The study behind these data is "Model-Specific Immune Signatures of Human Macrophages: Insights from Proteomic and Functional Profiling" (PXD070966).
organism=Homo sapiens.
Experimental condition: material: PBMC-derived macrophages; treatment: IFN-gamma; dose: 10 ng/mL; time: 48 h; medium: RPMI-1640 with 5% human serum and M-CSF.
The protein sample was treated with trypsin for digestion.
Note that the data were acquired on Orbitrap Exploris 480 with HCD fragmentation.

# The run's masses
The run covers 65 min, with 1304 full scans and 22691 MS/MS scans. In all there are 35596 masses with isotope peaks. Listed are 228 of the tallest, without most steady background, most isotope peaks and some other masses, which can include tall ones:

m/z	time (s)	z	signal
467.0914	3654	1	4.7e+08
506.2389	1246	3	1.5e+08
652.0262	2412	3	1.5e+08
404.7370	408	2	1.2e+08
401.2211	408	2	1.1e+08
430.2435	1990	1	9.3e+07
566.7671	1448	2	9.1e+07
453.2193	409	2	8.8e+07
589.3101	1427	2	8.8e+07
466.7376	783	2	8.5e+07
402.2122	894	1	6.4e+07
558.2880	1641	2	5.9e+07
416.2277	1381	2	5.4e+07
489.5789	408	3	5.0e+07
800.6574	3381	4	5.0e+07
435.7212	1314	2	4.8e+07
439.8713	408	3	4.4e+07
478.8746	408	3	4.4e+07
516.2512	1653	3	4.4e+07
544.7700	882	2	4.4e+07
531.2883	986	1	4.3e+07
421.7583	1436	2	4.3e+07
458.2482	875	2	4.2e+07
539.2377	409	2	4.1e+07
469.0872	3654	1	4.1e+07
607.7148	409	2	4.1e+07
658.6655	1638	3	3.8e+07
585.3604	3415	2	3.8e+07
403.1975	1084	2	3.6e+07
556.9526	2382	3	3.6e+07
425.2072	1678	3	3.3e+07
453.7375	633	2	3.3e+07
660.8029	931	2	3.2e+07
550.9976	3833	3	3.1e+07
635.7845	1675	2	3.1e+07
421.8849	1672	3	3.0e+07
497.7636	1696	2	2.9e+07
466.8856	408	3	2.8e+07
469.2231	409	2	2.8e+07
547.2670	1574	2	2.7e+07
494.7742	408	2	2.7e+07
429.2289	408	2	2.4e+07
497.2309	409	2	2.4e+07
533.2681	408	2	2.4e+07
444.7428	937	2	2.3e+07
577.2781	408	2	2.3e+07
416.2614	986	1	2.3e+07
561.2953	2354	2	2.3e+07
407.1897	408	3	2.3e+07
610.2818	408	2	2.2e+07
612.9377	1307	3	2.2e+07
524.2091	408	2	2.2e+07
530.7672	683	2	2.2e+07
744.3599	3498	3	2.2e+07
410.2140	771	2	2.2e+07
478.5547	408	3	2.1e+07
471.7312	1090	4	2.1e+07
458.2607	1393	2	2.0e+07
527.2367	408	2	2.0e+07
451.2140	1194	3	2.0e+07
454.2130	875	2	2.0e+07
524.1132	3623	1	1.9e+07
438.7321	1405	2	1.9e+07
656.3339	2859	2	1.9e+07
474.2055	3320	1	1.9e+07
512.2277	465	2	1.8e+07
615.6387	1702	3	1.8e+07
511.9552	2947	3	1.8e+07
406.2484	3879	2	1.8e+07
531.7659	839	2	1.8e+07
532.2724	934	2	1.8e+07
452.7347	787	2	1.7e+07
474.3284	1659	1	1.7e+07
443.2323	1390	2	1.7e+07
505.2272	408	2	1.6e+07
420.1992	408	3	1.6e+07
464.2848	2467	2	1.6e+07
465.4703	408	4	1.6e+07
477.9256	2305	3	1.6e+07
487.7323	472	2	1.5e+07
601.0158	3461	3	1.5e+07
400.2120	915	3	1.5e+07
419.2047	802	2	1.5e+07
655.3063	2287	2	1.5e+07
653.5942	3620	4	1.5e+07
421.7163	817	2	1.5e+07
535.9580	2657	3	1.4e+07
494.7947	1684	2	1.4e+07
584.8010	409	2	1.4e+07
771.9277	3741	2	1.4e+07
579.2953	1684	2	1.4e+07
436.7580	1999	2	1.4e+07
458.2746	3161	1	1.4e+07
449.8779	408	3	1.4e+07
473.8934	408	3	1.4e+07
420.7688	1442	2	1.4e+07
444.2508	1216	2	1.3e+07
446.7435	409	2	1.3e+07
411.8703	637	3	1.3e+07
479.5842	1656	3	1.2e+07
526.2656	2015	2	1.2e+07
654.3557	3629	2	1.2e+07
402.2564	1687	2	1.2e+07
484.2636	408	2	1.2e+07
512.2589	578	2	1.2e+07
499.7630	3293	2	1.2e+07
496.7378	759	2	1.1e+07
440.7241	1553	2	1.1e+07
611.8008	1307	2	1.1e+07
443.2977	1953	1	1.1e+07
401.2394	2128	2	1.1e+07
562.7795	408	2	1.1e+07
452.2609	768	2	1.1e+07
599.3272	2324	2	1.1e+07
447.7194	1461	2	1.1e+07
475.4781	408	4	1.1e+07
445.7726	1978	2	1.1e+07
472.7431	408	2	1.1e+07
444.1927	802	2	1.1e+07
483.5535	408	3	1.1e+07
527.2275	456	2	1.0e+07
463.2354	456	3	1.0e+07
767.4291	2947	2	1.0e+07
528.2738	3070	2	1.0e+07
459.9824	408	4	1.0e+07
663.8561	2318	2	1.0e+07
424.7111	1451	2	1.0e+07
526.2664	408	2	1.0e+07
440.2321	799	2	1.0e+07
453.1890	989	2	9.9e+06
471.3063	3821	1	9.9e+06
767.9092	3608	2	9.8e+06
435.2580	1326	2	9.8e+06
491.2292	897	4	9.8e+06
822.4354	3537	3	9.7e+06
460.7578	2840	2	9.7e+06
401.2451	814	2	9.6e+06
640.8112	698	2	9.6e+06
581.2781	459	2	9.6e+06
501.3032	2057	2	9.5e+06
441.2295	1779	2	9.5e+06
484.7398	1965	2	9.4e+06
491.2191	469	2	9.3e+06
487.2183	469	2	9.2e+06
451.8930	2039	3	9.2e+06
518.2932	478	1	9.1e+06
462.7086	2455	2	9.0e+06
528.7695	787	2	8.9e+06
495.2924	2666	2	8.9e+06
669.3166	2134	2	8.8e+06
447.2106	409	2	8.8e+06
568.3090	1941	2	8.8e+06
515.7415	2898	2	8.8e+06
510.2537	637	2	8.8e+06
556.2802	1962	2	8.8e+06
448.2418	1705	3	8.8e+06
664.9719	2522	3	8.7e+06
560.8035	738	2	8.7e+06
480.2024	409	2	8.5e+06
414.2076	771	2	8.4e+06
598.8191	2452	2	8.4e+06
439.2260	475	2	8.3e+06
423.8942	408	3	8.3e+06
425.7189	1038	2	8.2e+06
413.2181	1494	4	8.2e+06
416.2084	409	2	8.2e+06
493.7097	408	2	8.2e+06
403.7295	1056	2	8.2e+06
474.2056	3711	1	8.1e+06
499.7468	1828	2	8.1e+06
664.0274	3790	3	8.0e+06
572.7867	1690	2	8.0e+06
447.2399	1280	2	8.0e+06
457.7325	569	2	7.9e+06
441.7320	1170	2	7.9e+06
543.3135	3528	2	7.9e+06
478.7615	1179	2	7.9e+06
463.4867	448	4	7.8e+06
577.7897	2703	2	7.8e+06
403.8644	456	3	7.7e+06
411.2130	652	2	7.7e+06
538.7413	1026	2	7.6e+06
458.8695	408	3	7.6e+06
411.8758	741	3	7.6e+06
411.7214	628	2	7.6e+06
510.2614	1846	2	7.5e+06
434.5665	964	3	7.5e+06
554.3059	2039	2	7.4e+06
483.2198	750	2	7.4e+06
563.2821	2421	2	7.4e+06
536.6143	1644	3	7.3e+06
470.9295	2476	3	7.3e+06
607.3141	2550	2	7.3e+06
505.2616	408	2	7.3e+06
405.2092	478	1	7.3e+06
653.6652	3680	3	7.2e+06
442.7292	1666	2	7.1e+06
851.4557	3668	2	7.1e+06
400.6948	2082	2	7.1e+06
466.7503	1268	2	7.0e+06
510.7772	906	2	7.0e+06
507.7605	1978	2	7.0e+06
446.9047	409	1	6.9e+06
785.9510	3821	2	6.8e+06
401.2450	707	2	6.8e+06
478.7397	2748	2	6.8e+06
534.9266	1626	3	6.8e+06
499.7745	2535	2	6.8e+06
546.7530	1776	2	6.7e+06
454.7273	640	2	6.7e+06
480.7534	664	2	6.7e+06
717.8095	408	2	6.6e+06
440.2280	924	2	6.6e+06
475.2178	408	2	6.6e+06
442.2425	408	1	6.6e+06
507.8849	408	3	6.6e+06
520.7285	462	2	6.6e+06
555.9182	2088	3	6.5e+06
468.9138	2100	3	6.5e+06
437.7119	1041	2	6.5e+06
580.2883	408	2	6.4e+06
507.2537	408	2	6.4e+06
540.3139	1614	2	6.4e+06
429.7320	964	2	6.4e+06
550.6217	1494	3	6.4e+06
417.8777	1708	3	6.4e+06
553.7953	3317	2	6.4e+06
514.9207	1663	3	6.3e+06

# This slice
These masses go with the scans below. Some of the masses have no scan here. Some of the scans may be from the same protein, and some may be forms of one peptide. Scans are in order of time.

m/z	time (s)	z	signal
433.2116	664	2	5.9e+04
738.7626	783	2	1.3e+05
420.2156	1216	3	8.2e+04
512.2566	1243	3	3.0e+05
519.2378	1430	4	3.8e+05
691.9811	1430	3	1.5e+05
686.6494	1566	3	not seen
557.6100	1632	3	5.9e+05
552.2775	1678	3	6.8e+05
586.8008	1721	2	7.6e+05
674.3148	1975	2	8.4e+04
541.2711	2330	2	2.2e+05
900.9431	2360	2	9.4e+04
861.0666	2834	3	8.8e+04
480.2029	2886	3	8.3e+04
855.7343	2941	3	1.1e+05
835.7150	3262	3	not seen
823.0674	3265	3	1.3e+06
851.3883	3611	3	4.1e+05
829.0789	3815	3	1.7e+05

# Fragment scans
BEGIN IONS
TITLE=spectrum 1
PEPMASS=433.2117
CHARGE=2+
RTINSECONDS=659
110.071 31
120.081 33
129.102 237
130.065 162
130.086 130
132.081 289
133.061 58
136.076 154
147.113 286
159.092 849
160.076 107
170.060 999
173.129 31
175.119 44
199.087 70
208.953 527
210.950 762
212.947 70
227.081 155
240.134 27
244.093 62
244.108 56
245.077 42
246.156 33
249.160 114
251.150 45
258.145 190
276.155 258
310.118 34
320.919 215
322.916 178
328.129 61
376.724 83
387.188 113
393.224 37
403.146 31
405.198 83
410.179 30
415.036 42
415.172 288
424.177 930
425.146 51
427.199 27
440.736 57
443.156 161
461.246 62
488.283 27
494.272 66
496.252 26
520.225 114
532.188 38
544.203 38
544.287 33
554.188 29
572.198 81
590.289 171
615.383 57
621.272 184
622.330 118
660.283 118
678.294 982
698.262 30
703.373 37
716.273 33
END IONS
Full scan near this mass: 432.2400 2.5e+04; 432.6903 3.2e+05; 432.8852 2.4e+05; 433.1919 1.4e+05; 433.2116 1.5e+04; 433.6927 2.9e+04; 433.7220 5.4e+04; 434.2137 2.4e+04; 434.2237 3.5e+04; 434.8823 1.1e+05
Peak annotations:
y1 +R: 175.119
y2 +A: 246.156
y3 +F: 393.224
y4 +T: 494.272
y5 +Q: 622.330
b2 +DQ: 244.093
Imm-F: 120.081
Leading candidate: DQQTFAR
Probability correct: 0.90
Alternative assignments: none
Apparently also in the isolation window: WGTDEEK (2+, m/z 432.69): y1 147.113, b2 244.108, y2 276.155, y3 405.198, y4 520.225, y5 621.272, y6 678.294

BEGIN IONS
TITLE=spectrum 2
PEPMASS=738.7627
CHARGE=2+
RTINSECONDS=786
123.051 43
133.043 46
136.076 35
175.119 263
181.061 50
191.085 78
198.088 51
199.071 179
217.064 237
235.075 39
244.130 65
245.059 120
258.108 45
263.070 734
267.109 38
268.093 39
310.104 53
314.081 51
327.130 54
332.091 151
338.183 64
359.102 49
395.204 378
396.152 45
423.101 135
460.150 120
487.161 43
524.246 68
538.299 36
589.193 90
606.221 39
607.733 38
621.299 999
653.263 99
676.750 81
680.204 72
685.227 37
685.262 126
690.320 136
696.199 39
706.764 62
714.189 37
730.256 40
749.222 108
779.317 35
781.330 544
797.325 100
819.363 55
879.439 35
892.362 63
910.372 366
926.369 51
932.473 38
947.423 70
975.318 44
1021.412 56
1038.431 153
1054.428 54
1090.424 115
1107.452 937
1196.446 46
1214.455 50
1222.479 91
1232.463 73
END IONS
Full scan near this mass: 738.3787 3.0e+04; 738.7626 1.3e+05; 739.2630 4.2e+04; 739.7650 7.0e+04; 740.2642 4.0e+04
Peak annotations: no assignments
Leading candidate: not identified

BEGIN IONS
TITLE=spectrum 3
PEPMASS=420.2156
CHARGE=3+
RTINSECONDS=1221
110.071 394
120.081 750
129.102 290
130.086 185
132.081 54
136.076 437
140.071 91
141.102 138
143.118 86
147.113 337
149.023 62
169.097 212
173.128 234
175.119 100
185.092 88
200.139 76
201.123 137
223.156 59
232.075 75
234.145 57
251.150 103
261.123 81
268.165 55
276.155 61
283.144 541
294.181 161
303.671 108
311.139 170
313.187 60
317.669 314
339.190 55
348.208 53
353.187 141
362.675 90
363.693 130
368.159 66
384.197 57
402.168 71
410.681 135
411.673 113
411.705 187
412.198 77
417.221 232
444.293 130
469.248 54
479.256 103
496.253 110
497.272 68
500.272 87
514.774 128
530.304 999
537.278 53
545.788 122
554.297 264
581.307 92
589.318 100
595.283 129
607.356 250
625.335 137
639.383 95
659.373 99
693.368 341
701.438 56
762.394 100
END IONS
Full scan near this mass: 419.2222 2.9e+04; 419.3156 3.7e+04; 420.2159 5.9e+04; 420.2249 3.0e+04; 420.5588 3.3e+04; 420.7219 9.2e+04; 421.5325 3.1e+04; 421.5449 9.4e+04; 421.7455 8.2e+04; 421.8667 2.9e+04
Peak annotations:
y1 +K: 147.113
y5(2+): 348.208
y7(2+) +DF: 479.256
y8(2+) +A: 514.774
y1-H2O: 129.102
y1-NH3: 130.086
Imm-F: 120.081
Imm-Y: 136.076
Leading candidate: ETADFK(+57.02)VYTK
Probability correct: 0.35
Alternative assignments: none

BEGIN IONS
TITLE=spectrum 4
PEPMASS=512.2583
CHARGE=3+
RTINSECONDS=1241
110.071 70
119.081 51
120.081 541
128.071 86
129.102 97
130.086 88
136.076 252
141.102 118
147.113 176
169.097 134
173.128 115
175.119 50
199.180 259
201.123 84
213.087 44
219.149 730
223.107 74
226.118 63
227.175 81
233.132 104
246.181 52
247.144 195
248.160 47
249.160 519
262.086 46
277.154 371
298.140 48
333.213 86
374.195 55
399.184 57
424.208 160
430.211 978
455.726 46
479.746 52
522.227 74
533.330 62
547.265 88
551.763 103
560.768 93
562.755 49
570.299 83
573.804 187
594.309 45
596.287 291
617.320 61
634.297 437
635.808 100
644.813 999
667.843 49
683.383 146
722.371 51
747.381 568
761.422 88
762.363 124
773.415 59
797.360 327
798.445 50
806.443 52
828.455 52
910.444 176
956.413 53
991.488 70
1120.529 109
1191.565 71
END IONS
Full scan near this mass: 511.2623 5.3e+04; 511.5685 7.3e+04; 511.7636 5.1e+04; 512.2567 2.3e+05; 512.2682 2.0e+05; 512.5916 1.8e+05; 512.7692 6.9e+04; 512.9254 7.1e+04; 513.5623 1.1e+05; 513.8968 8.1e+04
Peak annotations:
y1 +K: 147.113
y2 +V: 246.181
y3 +S: 333.213
y5 +TV: 533.330
y8 +GTH: 828.455
y9 +M(+31.99): 991.488
y10 +E: 1120.529
y10(2+): 560.768
y11 +A: 1191.565
y11(2+): 596.287
y12(2+) +P: 644.813
y12(3+): 430.211
b2 +FV: 247.144
y1-H2O: 129.102
y1-NH3: 130.086
y10-H2O(2+): 551.763
y12-H2O(2+): 635.808
a2: 219.149
internal PAE: 298.140
Imm-H: 110.071
Imm-F: 120.081
Leading candidate: FVPAEM(+31.99)GTHTVSVK
Probability correct: 0.90
Alternative assignments: none

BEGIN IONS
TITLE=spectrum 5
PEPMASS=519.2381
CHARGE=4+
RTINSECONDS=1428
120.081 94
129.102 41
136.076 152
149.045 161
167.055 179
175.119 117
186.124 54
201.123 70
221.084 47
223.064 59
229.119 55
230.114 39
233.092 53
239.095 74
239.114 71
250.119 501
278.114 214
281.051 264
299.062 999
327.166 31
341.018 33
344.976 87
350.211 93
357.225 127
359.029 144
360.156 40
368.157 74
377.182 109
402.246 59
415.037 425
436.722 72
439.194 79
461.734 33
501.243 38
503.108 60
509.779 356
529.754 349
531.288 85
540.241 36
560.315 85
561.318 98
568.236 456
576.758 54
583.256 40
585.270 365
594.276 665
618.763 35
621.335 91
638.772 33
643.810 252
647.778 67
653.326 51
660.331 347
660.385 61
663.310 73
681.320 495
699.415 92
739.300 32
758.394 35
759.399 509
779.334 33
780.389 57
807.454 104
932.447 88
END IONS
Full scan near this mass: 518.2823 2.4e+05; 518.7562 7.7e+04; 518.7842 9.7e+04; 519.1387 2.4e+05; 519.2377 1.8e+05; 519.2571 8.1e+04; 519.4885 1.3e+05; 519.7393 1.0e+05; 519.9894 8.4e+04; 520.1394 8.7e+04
Peak annotations:
y1 +R: 175.119
y9(2+): 583.256
y10(2+) +E: 647.778
b2 +TH: 239.114
b3 +E: 368.157
b4 +A: 439.194
b5 +E: 568.236
b6 +I: 681.320
b7 +V: 780.389
y4-NH3: 594.276
y10-H2O(2+): 638.772
b6-H2O: 663.310
a5: 540.241
a6: 653.326
Imm-Y: 136.076
Leading candidate: THEAEIVEGENH(+15.99)TYC(+57.02)IR
Probability correct: 0.65
Alternative assignments: none

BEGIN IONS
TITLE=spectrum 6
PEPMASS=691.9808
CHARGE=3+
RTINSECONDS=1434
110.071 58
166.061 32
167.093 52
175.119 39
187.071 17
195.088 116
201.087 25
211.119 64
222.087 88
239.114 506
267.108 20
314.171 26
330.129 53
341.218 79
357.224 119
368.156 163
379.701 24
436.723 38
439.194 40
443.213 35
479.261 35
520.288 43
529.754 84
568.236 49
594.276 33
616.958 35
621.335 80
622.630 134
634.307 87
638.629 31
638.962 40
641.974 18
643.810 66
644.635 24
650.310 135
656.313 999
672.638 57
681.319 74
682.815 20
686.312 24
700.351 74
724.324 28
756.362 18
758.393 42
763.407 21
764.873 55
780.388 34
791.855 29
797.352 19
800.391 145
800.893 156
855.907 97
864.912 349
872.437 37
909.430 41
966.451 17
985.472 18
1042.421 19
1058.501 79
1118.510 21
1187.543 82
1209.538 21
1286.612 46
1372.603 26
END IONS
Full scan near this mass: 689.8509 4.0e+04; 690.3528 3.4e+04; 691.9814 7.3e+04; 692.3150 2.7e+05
Peak annotations:
y1 +R: 175.119
b2 +TH: 239.114
b3 +E: 368.156
b4 +A: 439.194
b5 +E: 568.236
b6 +I: 681.319
b7 +V: 780.388
b8 +E: 909.430
b9 +G: 966.451
b11 +EN: 1209.538
y4-NH3: 594.276
a2: 211.119
prec-NH3(3+): 686.312
internal AEI: 314.171
internal EAE: 330.129
internal EAEI: 443.213
Imm-H: 110.071
Leading candidate: THEAEIVEGENH(+15.99)TYC(+57.02)IR
Probability correct: 0.65
Alternative assignments: none

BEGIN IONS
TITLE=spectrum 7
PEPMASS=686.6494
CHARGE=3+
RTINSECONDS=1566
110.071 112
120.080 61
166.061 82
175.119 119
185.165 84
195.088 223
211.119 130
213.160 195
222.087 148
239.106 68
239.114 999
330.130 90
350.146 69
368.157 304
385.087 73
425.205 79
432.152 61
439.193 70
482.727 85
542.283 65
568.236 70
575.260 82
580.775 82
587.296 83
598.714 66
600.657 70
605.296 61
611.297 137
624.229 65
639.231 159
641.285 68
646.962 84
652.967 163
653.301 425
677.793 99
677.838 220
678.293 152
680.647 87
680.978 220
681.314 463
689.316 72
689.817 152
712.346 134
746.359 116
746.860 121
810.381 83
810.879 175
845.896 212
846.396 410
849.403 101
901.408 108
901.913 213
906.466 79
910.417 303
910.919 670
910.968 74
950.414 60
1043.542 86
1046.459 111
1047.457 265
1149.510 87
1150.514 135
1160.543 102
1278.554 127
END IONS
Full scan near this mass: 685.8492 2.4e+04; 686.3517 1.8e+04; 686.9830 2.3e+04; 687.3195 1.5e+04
Peak annotations:
y1 +R: 175.119
y4 +YC(+57.02)I: 611.297
y5 +T: 712.346
y6 +H: 849.403
y6(2+): 425.205
y9 +GEN: 1149.510
y9(2+): 575.260
y10 +E: 1278.554
y11(2+) +V: 689.316
y13(2+) +EI: 810.381
y14(2+) +A: 845.896
y15(2+) +E: 910.417
y16(3+) +H: 652.967
b2 +TH: 239.114
b3 +E: 368.157
b4 +A: 439.193
b5 +E: 568.236
b6 +I: 681.314
y15-H2O(2+): 901.408
y15-NH3(2+): 901.913
b3-H2O: 350.146
a2: 211.119
prec-H2O(3+): 680.647
prec-NH3(3+): 680.978
internal IV-CO: 185.165
internal IV: 213.160
internal EAE: 330.130
Imm-H: 110.071
y14(2+) isotope: 846.396
Leading candidate: THEAEIVEGENHTYC(+57.02)IR
Probability correct: 0.99
Alternative assignments: none

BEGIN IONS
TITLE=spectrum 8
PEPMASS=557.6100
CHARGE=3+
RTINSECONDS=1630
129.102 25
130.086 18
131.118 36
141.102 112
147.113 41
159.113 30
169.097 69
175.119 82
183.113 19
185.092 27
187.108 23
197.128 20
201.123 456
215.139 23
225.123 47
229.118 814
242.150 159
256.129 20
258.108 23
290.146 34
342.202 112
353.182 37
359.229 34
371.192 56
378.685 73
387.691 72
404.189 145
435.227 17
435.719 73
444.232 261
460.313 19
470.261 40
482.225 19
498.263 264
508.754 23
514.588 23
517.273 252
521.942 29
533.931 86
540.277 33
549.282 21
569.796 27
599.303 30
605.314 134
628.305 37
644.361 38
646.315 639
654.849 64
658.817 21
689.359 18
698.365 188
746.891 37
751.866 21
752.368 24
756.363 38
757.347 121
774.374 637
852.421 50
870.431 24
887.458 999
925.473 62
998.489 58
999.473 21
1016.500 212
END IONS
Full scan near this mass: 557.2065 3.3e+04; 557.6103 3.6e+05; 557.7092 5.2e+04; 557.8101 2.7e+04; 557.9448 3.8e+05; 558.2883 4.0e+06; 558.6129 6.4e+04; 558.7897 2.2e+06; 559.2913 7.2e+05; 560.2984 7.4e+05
Peak annotations: no assignments
Leading candidate: no reliable match

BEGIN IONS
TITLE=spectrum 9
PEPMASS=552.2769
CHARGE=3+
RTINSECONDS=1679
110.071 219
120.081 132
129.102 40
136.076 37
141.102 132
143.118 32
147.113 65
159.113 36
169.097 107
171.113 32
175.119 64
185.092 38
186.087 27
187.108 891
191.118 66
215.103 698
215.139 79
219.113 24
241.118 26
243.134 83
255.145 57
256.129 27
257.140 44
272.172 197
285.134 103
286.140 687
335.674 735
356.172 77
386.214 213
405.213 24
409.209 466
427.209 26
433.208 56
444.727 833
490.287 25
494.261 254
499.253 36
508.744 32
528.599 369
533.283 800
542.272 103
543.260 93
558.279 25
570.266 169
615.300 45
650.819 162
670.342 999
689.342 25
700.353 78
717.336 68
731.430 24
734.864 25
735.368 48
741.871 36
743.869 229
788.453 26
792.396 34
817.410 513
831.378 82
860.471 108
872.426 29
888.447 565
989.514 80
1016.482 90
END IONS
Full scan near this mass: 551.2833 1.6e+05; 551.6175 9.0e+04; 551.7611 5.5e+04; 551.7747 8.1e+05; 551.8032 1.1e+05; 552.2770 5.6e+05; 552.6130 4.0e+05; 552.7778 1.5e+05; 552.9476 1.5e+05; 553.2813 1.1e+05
Peak annotations:
y1 +K: 147.113
y6: 735.368
y7 +H: 872.426
y9 +GS: 1016.482
y9(2+): 508.744
y10(2+) +V: 558.279
y11(2+) +N: 615.300
y12(2+) +A: 650.819
y13(2+) +V: 700.353
y14(2+) +S: 743.869
y15(2+) +P: 792.396
y15(3+): 528.599
b2 +AP: 169.097
b3 +S: 256.129
y1-H2O: 129.102
y14-H2O(2+): 734.864
a2: 141.102
Imm-H: 110.071
Leading candidate: APSVANVGSHC(+57.02)DLSLK
Probability correct: 0.90
Alternative assignments: none

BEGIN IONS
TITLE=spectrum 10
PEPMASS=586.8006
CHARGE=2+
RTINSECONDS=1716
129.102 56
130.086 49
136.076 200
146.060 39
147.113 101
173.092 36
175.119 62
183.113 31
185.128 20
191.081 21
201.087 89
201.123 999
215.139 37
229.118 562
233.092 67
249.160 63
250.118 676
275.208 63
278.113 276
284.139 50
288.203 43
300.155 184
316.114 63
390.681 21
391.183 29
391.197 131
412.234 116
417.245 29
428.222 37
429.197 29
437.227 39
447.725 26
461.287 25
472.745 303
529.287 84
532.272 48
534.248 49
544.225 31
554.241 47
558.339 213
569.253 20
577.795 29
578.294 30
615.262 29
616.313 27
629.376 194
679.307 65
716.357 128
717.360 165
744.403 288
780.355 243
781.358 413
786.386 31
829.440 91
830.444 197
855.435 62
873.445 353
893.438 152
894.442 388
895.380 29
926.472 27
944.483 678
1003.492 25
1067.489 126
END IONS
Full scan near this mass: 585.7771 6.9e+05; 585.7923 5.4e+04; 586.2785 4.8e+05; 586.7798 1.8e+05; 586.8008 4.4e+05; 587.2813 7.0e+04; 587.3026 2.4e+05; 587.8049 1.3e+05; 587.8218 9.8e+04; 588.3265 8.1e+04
Peak annotations:
y1 +K: 147.113
y2 +K: 275.208
y3 +W: 461.287
y4 +P: 558.339
y5 +A: 629.376
y6 +D: 744.403
y7 +E: 873.445
y7(2+): 437.227
y8 +A: 944.483
y8(2+): 472.745
y9(2+) +L: 529.287
b2 +DL: 229.118
b3 +A: 300.155
b4 +E: 429.197
b5 +D: 544.225
b6 +A: 615.262
y1-H2O: 129.102
y1-NH3: 130.086
y7-H2O: 855.435
y7-H2O(2+): 428.222
y8-H2O: 926.472
a2: 201.123
prec-H2O(2+): 577.795
internal AE-CO: 173.092
internal LA: 185.128
internal AE: 201.087
internal PW: 284.139
internal AED: 316.114
internal PWK: 412.234
prec-H2O(2+) isotope: 578.294
Leading candidate: DLAEDAPWKK
Probability correct: 0.99
Alternative assignments: none
Apparently also in the isolation window: NYITM(+15.99)DELR (2+, m/z 585.78): y1 175.119, b2 278.113, y2 288.203, b3 391.197, y3 417.245, y4 532.272, y5 679.307, y6 780.355, y7 893.438

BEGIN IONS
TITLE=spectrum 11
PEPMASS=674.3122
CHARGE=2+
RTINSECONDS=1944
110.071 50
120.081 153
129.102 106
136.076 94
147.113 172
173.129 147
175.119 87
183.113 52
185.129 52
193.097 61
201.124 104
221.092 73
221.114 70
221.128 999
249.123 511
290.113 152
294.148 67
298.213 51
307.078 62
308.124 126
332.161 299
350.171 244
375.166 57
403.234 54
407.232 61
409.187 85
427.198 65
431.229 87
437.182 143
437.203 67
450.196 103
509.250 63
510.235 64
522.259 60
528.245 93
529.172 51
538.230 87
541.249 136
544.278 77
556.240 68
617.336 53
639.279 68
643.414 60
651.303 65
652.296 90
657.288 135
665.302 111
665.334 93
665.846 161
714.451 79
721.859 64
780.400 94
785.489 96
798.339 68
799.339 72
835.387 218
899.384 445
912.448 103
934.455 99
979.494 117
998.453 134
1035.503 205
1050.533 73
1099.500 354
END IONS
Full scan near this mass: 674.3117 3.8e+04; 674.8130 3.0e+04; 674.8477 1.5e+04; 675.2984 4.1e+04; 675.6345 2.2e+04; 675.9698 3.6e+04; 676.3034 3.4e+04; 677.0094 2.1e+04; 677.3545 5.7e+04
Peak annotations:
y1 +K: 147.113
y2 +M(+15.99): 294.148
y3 +L: 407.232
y4 +D: 522.259
y5 +E: 651.303
y6 +M(+15.99): 798.339
y7 +T: 899.384
y7(2+): 450.196
y8 +V: 998.453
y9 +T: 1099.500
b2 +TF: 249.123
b3 +T: 350.171
y1-H2O: 129.102
y7-CH4SO: 835.387
y8-CH4SO: 934.455
y9-CH4SO: 1035.503
y9-H2O(2+): 541.249
b3-H2O: 332.161
b4-H2O: 431.229
a2: 221.128
prec-H2O(2+): 665.302
internal TV-CO: 173.129
internal TV-H2O: 183.113
internal TV: 201.124
Imm-F: 120.081
Leading candidate: TFTVTM(+15.99)EDLM(+15.99)K
Probability correct: 0.99
Alternative assignments: none
Apparently also in the isolation window: ALIAAQYSGAQVR (2+, m/z 674.37): y1 175.119, b2 185.129, b3 298.213, y6 617.336, y7 780.400, y9 979.494, y10 1050.533

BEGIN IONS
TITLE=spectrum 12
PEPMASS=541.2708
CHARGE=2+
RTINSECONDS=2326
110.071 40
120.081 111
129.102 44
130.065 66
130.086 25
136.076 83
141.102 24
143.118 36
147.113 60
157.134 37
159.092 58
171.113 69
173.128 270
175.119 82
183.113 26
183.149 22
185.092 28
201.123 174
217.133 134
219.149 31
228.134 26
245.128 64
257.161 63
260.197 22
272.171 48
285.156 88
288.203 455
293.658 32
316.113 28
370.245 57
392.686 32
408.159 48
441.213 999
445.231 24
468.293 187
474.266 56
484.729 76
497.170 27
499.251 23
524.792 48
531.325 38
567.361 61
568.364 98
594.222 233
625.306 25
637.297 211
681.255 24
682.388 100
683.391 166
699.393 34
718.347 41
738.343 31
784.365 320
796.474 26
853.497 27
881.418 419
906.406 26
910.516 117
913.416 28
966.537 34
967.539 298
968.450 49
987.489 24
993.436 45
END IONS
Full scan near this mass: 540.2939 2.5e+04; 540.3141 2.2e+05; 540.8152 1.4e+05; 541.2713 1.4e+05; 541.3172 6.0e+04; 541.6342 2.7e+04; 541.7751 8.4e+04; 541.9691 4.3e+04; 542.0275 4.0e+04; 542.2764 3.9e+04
Peak annotations:
y1 +R: 175.119
y2 +I: 288.203
y4 +AD: 474.266
y5 +M(+31.99): 637.297
y6 +F: 784.365
y6(2+): 392.686
y7 +P: 881.418
y7(2+): 441.213
y8 +S: 968.450
y8(2+): 484.729
b2 +LS: 201.123
b2-H2O: 183.113
a2: 173.128
internal SP: 185.092
internal PF-CO: 217.133
internal PF: 245.128
internal PFM(+31.99): 408.159
internal FM(+31.99)AD: 497.170
internal PFM(+31.99)AD: 594.222
Imm-F: 120.081
Leading candidate: LSPFM(+31.99)ADIR
Probability correct: 0.90
Alternative assignments: none

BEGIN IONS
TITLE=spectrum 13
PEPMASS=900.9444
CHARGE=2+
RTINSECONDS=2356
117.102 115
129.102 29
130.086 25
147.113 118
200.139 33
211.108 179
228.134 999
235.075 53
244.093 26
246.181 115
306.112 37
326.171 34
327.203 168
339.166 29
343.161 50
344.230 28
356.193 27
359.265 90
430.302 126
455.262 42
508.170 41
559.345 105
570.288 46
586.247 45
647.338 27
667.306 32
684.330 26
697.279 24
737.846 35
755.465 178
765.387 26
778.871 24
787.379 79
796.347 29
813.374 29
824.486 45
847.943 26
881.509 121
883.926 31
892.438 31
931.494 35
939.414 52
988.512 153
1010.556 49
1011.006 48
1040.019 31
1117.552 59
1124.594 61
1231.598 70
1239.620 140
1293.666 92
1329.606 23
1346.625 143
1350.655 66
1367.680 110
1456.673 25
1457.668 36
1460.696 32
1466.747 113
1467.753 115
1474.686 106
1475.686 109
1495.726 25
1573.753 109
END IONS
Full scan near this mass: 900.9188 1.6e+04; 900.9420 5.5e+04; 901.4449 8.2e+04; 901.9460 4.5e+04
Peak annotations:
y1 +K: 147.113
y2 +V: 246.181
y3 +L: 359.265
y4 +A: 430.302
y5 +E: 559.345
y8 +C(+57.02)P(+15.99)V: 931.494
y9 +G: 988.512
y10 +E: 1117.552
y11 +N: 1231.598
y12 +D: 1346.625
y13 +Q: 1474.686
y13(2+): 737.846
y14 +V: 1573.753
y14(2+): 787.379
b2 +VQ: 228.134
b3 +V: 327.203
b4 +Q: 455.262
b5 +D: 570.288
b6 +N: 684.330
b7 +E: 813.374
y1-H2O: 129.102
y1-NH3: 130.086
y12-NH3: 1329.606
y13-H2O: 1456.673
y13-NH3: 1457.668
y14-NH3(2+): 778.871
b2-NH3: 211.108
b6-NH3: 667.306
b7-NH3: 796.347
a2: 200.139
prec-NH3(2+): 892.438
internal QD: 244.093
internal VQD: 343.161
internal QVQ: 356.193
y13 isotope: 1475.686
Leading candidate: VQVQDNEGC(+57.02)P(+15.99)VEALVK
Probability correct: 0.55
Alternative assignments: none

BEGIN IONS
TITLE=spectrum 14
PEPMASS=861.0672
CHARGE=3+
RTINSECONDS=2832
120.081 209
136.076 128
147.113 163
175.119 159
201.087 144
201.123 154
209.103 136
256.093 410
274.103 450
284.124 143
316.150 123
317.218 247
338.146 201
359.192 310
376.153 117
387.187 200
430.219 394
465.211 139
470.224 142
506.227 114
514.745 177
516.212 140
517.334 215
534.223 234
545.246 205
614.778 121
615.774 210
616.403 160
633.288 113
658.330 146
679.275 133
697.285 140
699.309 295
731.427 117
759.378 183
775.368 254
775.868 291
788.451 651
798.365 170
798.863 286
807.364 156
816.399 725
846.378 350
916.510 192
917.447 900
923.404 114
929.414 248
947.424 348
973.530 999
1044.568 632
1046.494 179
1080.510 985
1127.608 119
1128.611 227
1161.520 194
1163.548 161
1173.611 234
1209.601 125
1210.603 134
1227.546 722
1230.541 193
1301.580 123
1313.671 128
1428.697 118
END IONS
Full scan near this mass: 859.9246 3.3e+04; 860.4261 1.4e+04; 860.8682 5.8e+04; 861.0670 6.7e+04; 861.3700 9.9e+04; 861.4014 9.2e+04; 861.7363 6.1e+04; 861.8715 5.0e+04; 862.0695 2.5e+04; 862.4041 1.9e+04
Peak annotations: no assignments
Leading candidate: no reliable match

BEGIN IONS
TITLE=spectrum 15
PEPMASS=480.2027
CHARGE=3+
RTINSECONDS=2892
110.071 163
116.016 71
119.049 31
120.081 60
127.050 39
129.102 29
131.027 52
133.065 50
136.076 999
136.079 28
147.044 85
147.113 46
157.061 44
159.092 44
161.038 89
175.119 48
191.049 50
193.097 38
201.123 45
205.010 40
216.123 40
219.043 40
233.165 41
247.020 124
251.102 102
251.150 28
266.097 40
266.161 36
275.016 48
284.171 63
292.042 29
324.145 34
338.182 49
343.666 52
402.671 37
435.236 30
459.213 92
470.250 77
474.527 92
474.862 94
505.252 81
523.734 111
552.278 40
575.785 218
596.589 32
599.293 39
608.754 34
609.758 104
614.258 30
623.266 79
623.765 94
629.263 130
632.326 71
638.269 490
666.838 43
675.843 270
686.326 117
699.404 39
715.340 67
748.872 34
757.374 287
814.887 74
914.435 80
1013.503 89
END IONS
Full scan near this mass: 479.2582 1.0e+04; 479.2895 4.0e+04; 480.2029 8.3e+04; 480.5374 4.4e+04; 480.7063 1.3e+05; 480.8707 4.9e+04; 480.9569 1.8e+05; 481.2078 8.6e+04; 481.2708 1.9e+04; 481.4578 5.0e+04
Peak annotations: no assignments
Leading candidate: no peptide assigned

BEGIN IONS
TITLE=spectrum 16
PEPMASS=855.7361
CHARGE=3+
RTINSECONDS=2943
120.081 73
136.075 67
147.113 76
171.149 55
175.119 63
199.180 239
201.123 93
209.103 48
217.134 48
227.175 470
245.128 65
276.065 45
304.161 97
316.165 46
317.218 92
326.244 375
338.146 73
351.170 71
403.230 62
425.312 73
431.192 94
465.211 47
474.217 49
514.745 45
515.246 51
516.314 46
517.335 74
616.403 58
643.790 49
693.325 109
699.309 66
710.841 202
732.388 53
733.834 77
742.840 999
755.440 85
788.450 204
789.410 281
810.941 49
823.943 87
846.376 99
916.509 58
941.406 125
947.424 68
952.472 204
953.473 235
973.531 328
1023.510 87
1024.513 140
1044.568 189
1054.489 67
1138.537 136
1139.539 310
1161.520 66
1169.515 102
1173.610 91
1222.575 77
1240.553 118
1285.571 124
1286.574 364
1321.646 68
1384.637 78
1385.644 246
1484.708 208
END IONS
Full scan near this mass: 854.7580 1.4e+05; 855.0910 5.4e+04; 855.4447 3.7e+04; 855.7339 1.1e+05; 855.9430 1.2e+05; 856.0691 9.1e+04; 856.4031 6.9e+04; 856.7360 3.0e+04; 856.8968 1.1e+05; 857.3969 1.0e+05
Peak annotations:
y1 +K: 147.113
y3 +GI: 317.218
y5 +SI: 517.335
y6 +V: 616.403
y8 +GD: 788.450
y9 +Q: 916.509
y10 +G: 973.531
y11 +A: 1044.568
y12 +E: 1173.610
b2 +AH: 209.103
b3 +E: 338.146
b6 +PTY: 699.309
b7 +F: 846.376
b8 +T: 947.424
b8(2+): 474.217
b10 +VD: 1161.520
b8-H2O(2+): 465.211
b9-H2O(2+): 514.745
Imm-F: 120.081
Imm-Y: 136.075
b9-H2O(2+) isotope: 515.246
Leading candidate: AHEPTYFTVDC(+57.02)AEAGQGDVSIGIK
Probability correct: 0.99
Alternative assignments: none
Apparently also in the isolation window: IIVVM(+15.99)DAYGSELVER (2+, m/z 855.44): y1 175.119, b2 227.175, y2 304.161, b3 326.244, y3 403.230, b4 425.312, y4 516.314, y6 732.388, y7 789.410, y8 952.472, y9 1023.510, y10 1138.537, y11 1285.571, y12 1384.637

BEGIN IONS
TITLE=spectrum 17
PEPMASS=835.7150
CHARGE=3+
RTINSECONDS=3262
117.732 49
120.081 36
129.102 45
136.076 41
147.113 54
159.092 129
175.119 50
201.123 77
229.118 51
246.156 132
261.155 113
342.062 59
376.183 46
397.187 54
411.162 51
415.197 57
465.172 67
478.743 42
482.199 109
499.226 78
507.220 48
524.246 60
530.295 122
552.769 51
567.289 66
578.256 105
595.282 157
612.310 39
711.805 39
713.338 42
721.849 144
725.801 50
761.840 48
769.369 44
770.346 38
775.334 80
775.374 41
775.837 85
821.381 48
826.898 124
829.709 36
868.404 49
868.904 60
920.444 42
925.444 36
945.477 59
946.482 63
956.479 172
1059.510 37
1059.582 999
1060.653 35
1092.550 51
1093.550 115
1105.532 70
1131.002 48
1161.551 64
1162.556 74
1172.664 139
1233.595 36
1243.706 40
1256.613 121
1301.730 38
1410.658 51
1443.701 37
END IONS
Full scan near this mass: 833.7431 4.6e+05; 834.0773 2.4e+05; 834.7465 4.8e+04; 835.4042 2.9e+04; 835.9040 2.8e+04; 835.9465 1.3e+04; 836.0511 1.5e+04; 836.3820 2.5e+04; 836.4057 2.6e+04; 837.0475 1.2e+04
Peak annotations:
y1 +R: 175.119
y2 +A: 246.156
y10: 956.479
y10(2+): 478.743
y17(2+): 868.404
b6: 770.346
b12(2+): 725.801
b13(2+) +V: 775.334
prec-H2O(3+): 829.709
Imm-F: 120.081
b13(2+) isotope: 775.837
y17(2+) isotope: 868.904
Leading candidate: FNEEHIPDSPFVVPVASPSGDAR and a calcium ion in place of two protons (+37.947 Da), position not fixed by the fragments
Probability correct: 0.40
Alternative assignments: none

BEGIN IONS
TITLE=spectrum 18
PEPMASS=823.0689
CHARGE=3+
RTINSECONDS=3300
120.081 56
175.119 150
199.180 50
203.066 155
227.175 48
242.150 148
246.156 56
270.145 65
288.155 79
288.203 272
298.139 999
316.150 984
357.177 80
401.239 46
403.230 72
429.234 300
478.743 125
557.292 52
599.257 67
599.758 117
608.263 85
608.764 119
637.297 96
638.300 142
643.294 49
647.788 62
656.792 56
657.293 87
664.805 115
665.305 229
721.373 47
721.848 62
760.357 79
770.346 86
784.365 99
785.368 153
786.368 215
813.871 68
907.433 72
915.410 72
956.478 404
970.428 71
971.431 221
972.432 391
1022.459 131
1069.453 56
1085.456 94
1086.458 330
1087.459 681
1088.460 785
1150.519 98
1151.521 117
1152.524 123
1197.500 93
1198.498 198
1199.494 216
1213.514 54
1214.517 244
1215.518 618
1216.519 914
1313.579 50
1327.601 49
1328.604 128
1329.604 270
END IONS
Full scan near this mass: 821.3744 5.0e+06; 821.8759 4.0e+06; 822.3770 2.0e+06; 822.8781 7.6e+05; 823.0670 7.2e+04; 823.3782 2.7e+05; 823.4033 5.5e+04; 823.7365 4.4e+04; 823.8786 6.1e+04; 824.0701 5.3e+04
Peak annotations:
y1 +R: 175.119
y2 +A: 246.156
y8: 760.357
y10 +PV: 956.478
y10(2+): 478.743
b6: 770.346
b9 +PDS: 1069.453
b11 +PF: 1313.579
b11(2+): 657.293
Imm-F: 120.081
Leading candidate: FNEEHIPDSPFVVPVASPSGDAR
Probability correct: 0.85
Alternative assignments: none

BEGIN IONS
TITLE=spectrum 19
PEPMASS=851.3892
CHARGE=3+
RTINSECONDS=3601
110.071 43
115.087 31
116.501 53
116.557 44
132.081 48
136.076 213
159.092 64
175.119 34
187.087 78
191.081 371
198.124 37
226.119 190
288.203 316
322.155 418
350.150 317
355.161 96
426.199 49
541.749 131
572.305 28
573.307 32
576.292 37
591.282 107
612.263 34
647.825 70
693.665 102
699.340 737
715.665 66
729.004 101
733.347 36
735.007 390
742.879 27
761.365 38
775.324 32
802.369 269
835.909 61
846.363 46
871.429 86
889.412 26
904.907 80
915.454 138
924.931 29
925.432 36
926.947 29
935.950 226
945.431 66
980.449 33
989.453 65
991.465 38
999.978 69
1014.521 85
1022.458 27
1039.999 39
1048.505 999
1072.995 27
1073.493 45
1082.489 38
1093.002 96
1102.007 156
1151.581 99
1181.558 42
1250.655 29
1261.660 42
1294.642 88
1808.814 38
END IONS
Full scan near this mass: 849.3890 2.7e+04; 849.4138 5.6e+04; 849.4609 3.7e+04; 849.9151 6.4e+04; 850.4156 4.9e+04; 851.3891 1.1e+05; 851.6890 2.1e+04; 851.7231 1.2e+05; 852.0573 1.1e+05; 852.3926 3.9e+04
Peak annotations: no assignments
Leading candidate: none found

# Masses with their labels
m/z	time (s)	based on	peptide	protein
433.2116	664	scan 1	DQQTFAR	TRADD
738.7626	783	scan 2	unassigned	-
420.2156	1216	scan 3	ETADFK(+57.02)VYTK (only a guess)	FLNA, if the peptide is right
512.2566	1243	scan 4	FVPAEM(+31.99)GTHTVSVK	FLNA
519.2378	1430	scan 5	THEAEIVEGENH(+15.99)TYC(+57.02)IR (uncertain)	FLNA, if the peptide is right
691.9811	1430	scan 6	THEAEIVEGENH(+15.99)TYC(+57.02)IR (uncertain)	FLNA, if the peptide is right
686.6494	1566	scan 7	THEAEIVEGENHTYC(+57.02)IR	FLNA
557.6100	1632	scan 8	unassigned	-
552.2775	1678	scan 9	APSVANVGSHC(+57.02)DLSLK	FLNA
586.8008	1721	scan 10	DLAEDAPWKK	FLNA (or a close relative)
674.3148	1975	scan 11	TFTVTM(+15.99)EDLM(+15.99)K	CD300LF
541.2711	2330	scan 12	LSPFM(+31.99)ADIR	FLNA
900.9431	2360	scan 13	VQVQDNEGC(+57.02)P(+15.99)VEALVK (uncertain)	FLNA, if the peptide is right
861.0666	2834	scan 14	unassigned	-
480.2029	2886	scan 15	unassigned	-
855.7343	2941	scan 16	AHEPTYFTVDC(+57.02)AEAGQGDVSIGIK	FLNA
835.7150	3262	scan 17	FNEEHIPDSPFVVPVASPSGDAR + a calcium ion in place of two protons (+37.947 Da) (site open) (only a guess)	FLNA, if the peptide is right
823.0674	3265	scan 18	FNEEHIPDSPFVVPVASPSGDAR	FLNA
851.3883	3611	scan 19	unassigned	-
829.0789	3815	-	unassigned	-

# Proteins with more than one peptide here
- Scans 4, 7, 9, 10, 12, 16 and 18: 7 peptides of Filamin-A (FLNA, P21333). These scans cover residues 34-43, 656-664, 786-809, 2150-2165, 2185-2215 and 2311-2333 of its 2647 residues. 1 of the peptides could also come from a close relative. Scans 3, 5, 6, 13 and 17 may belong here too.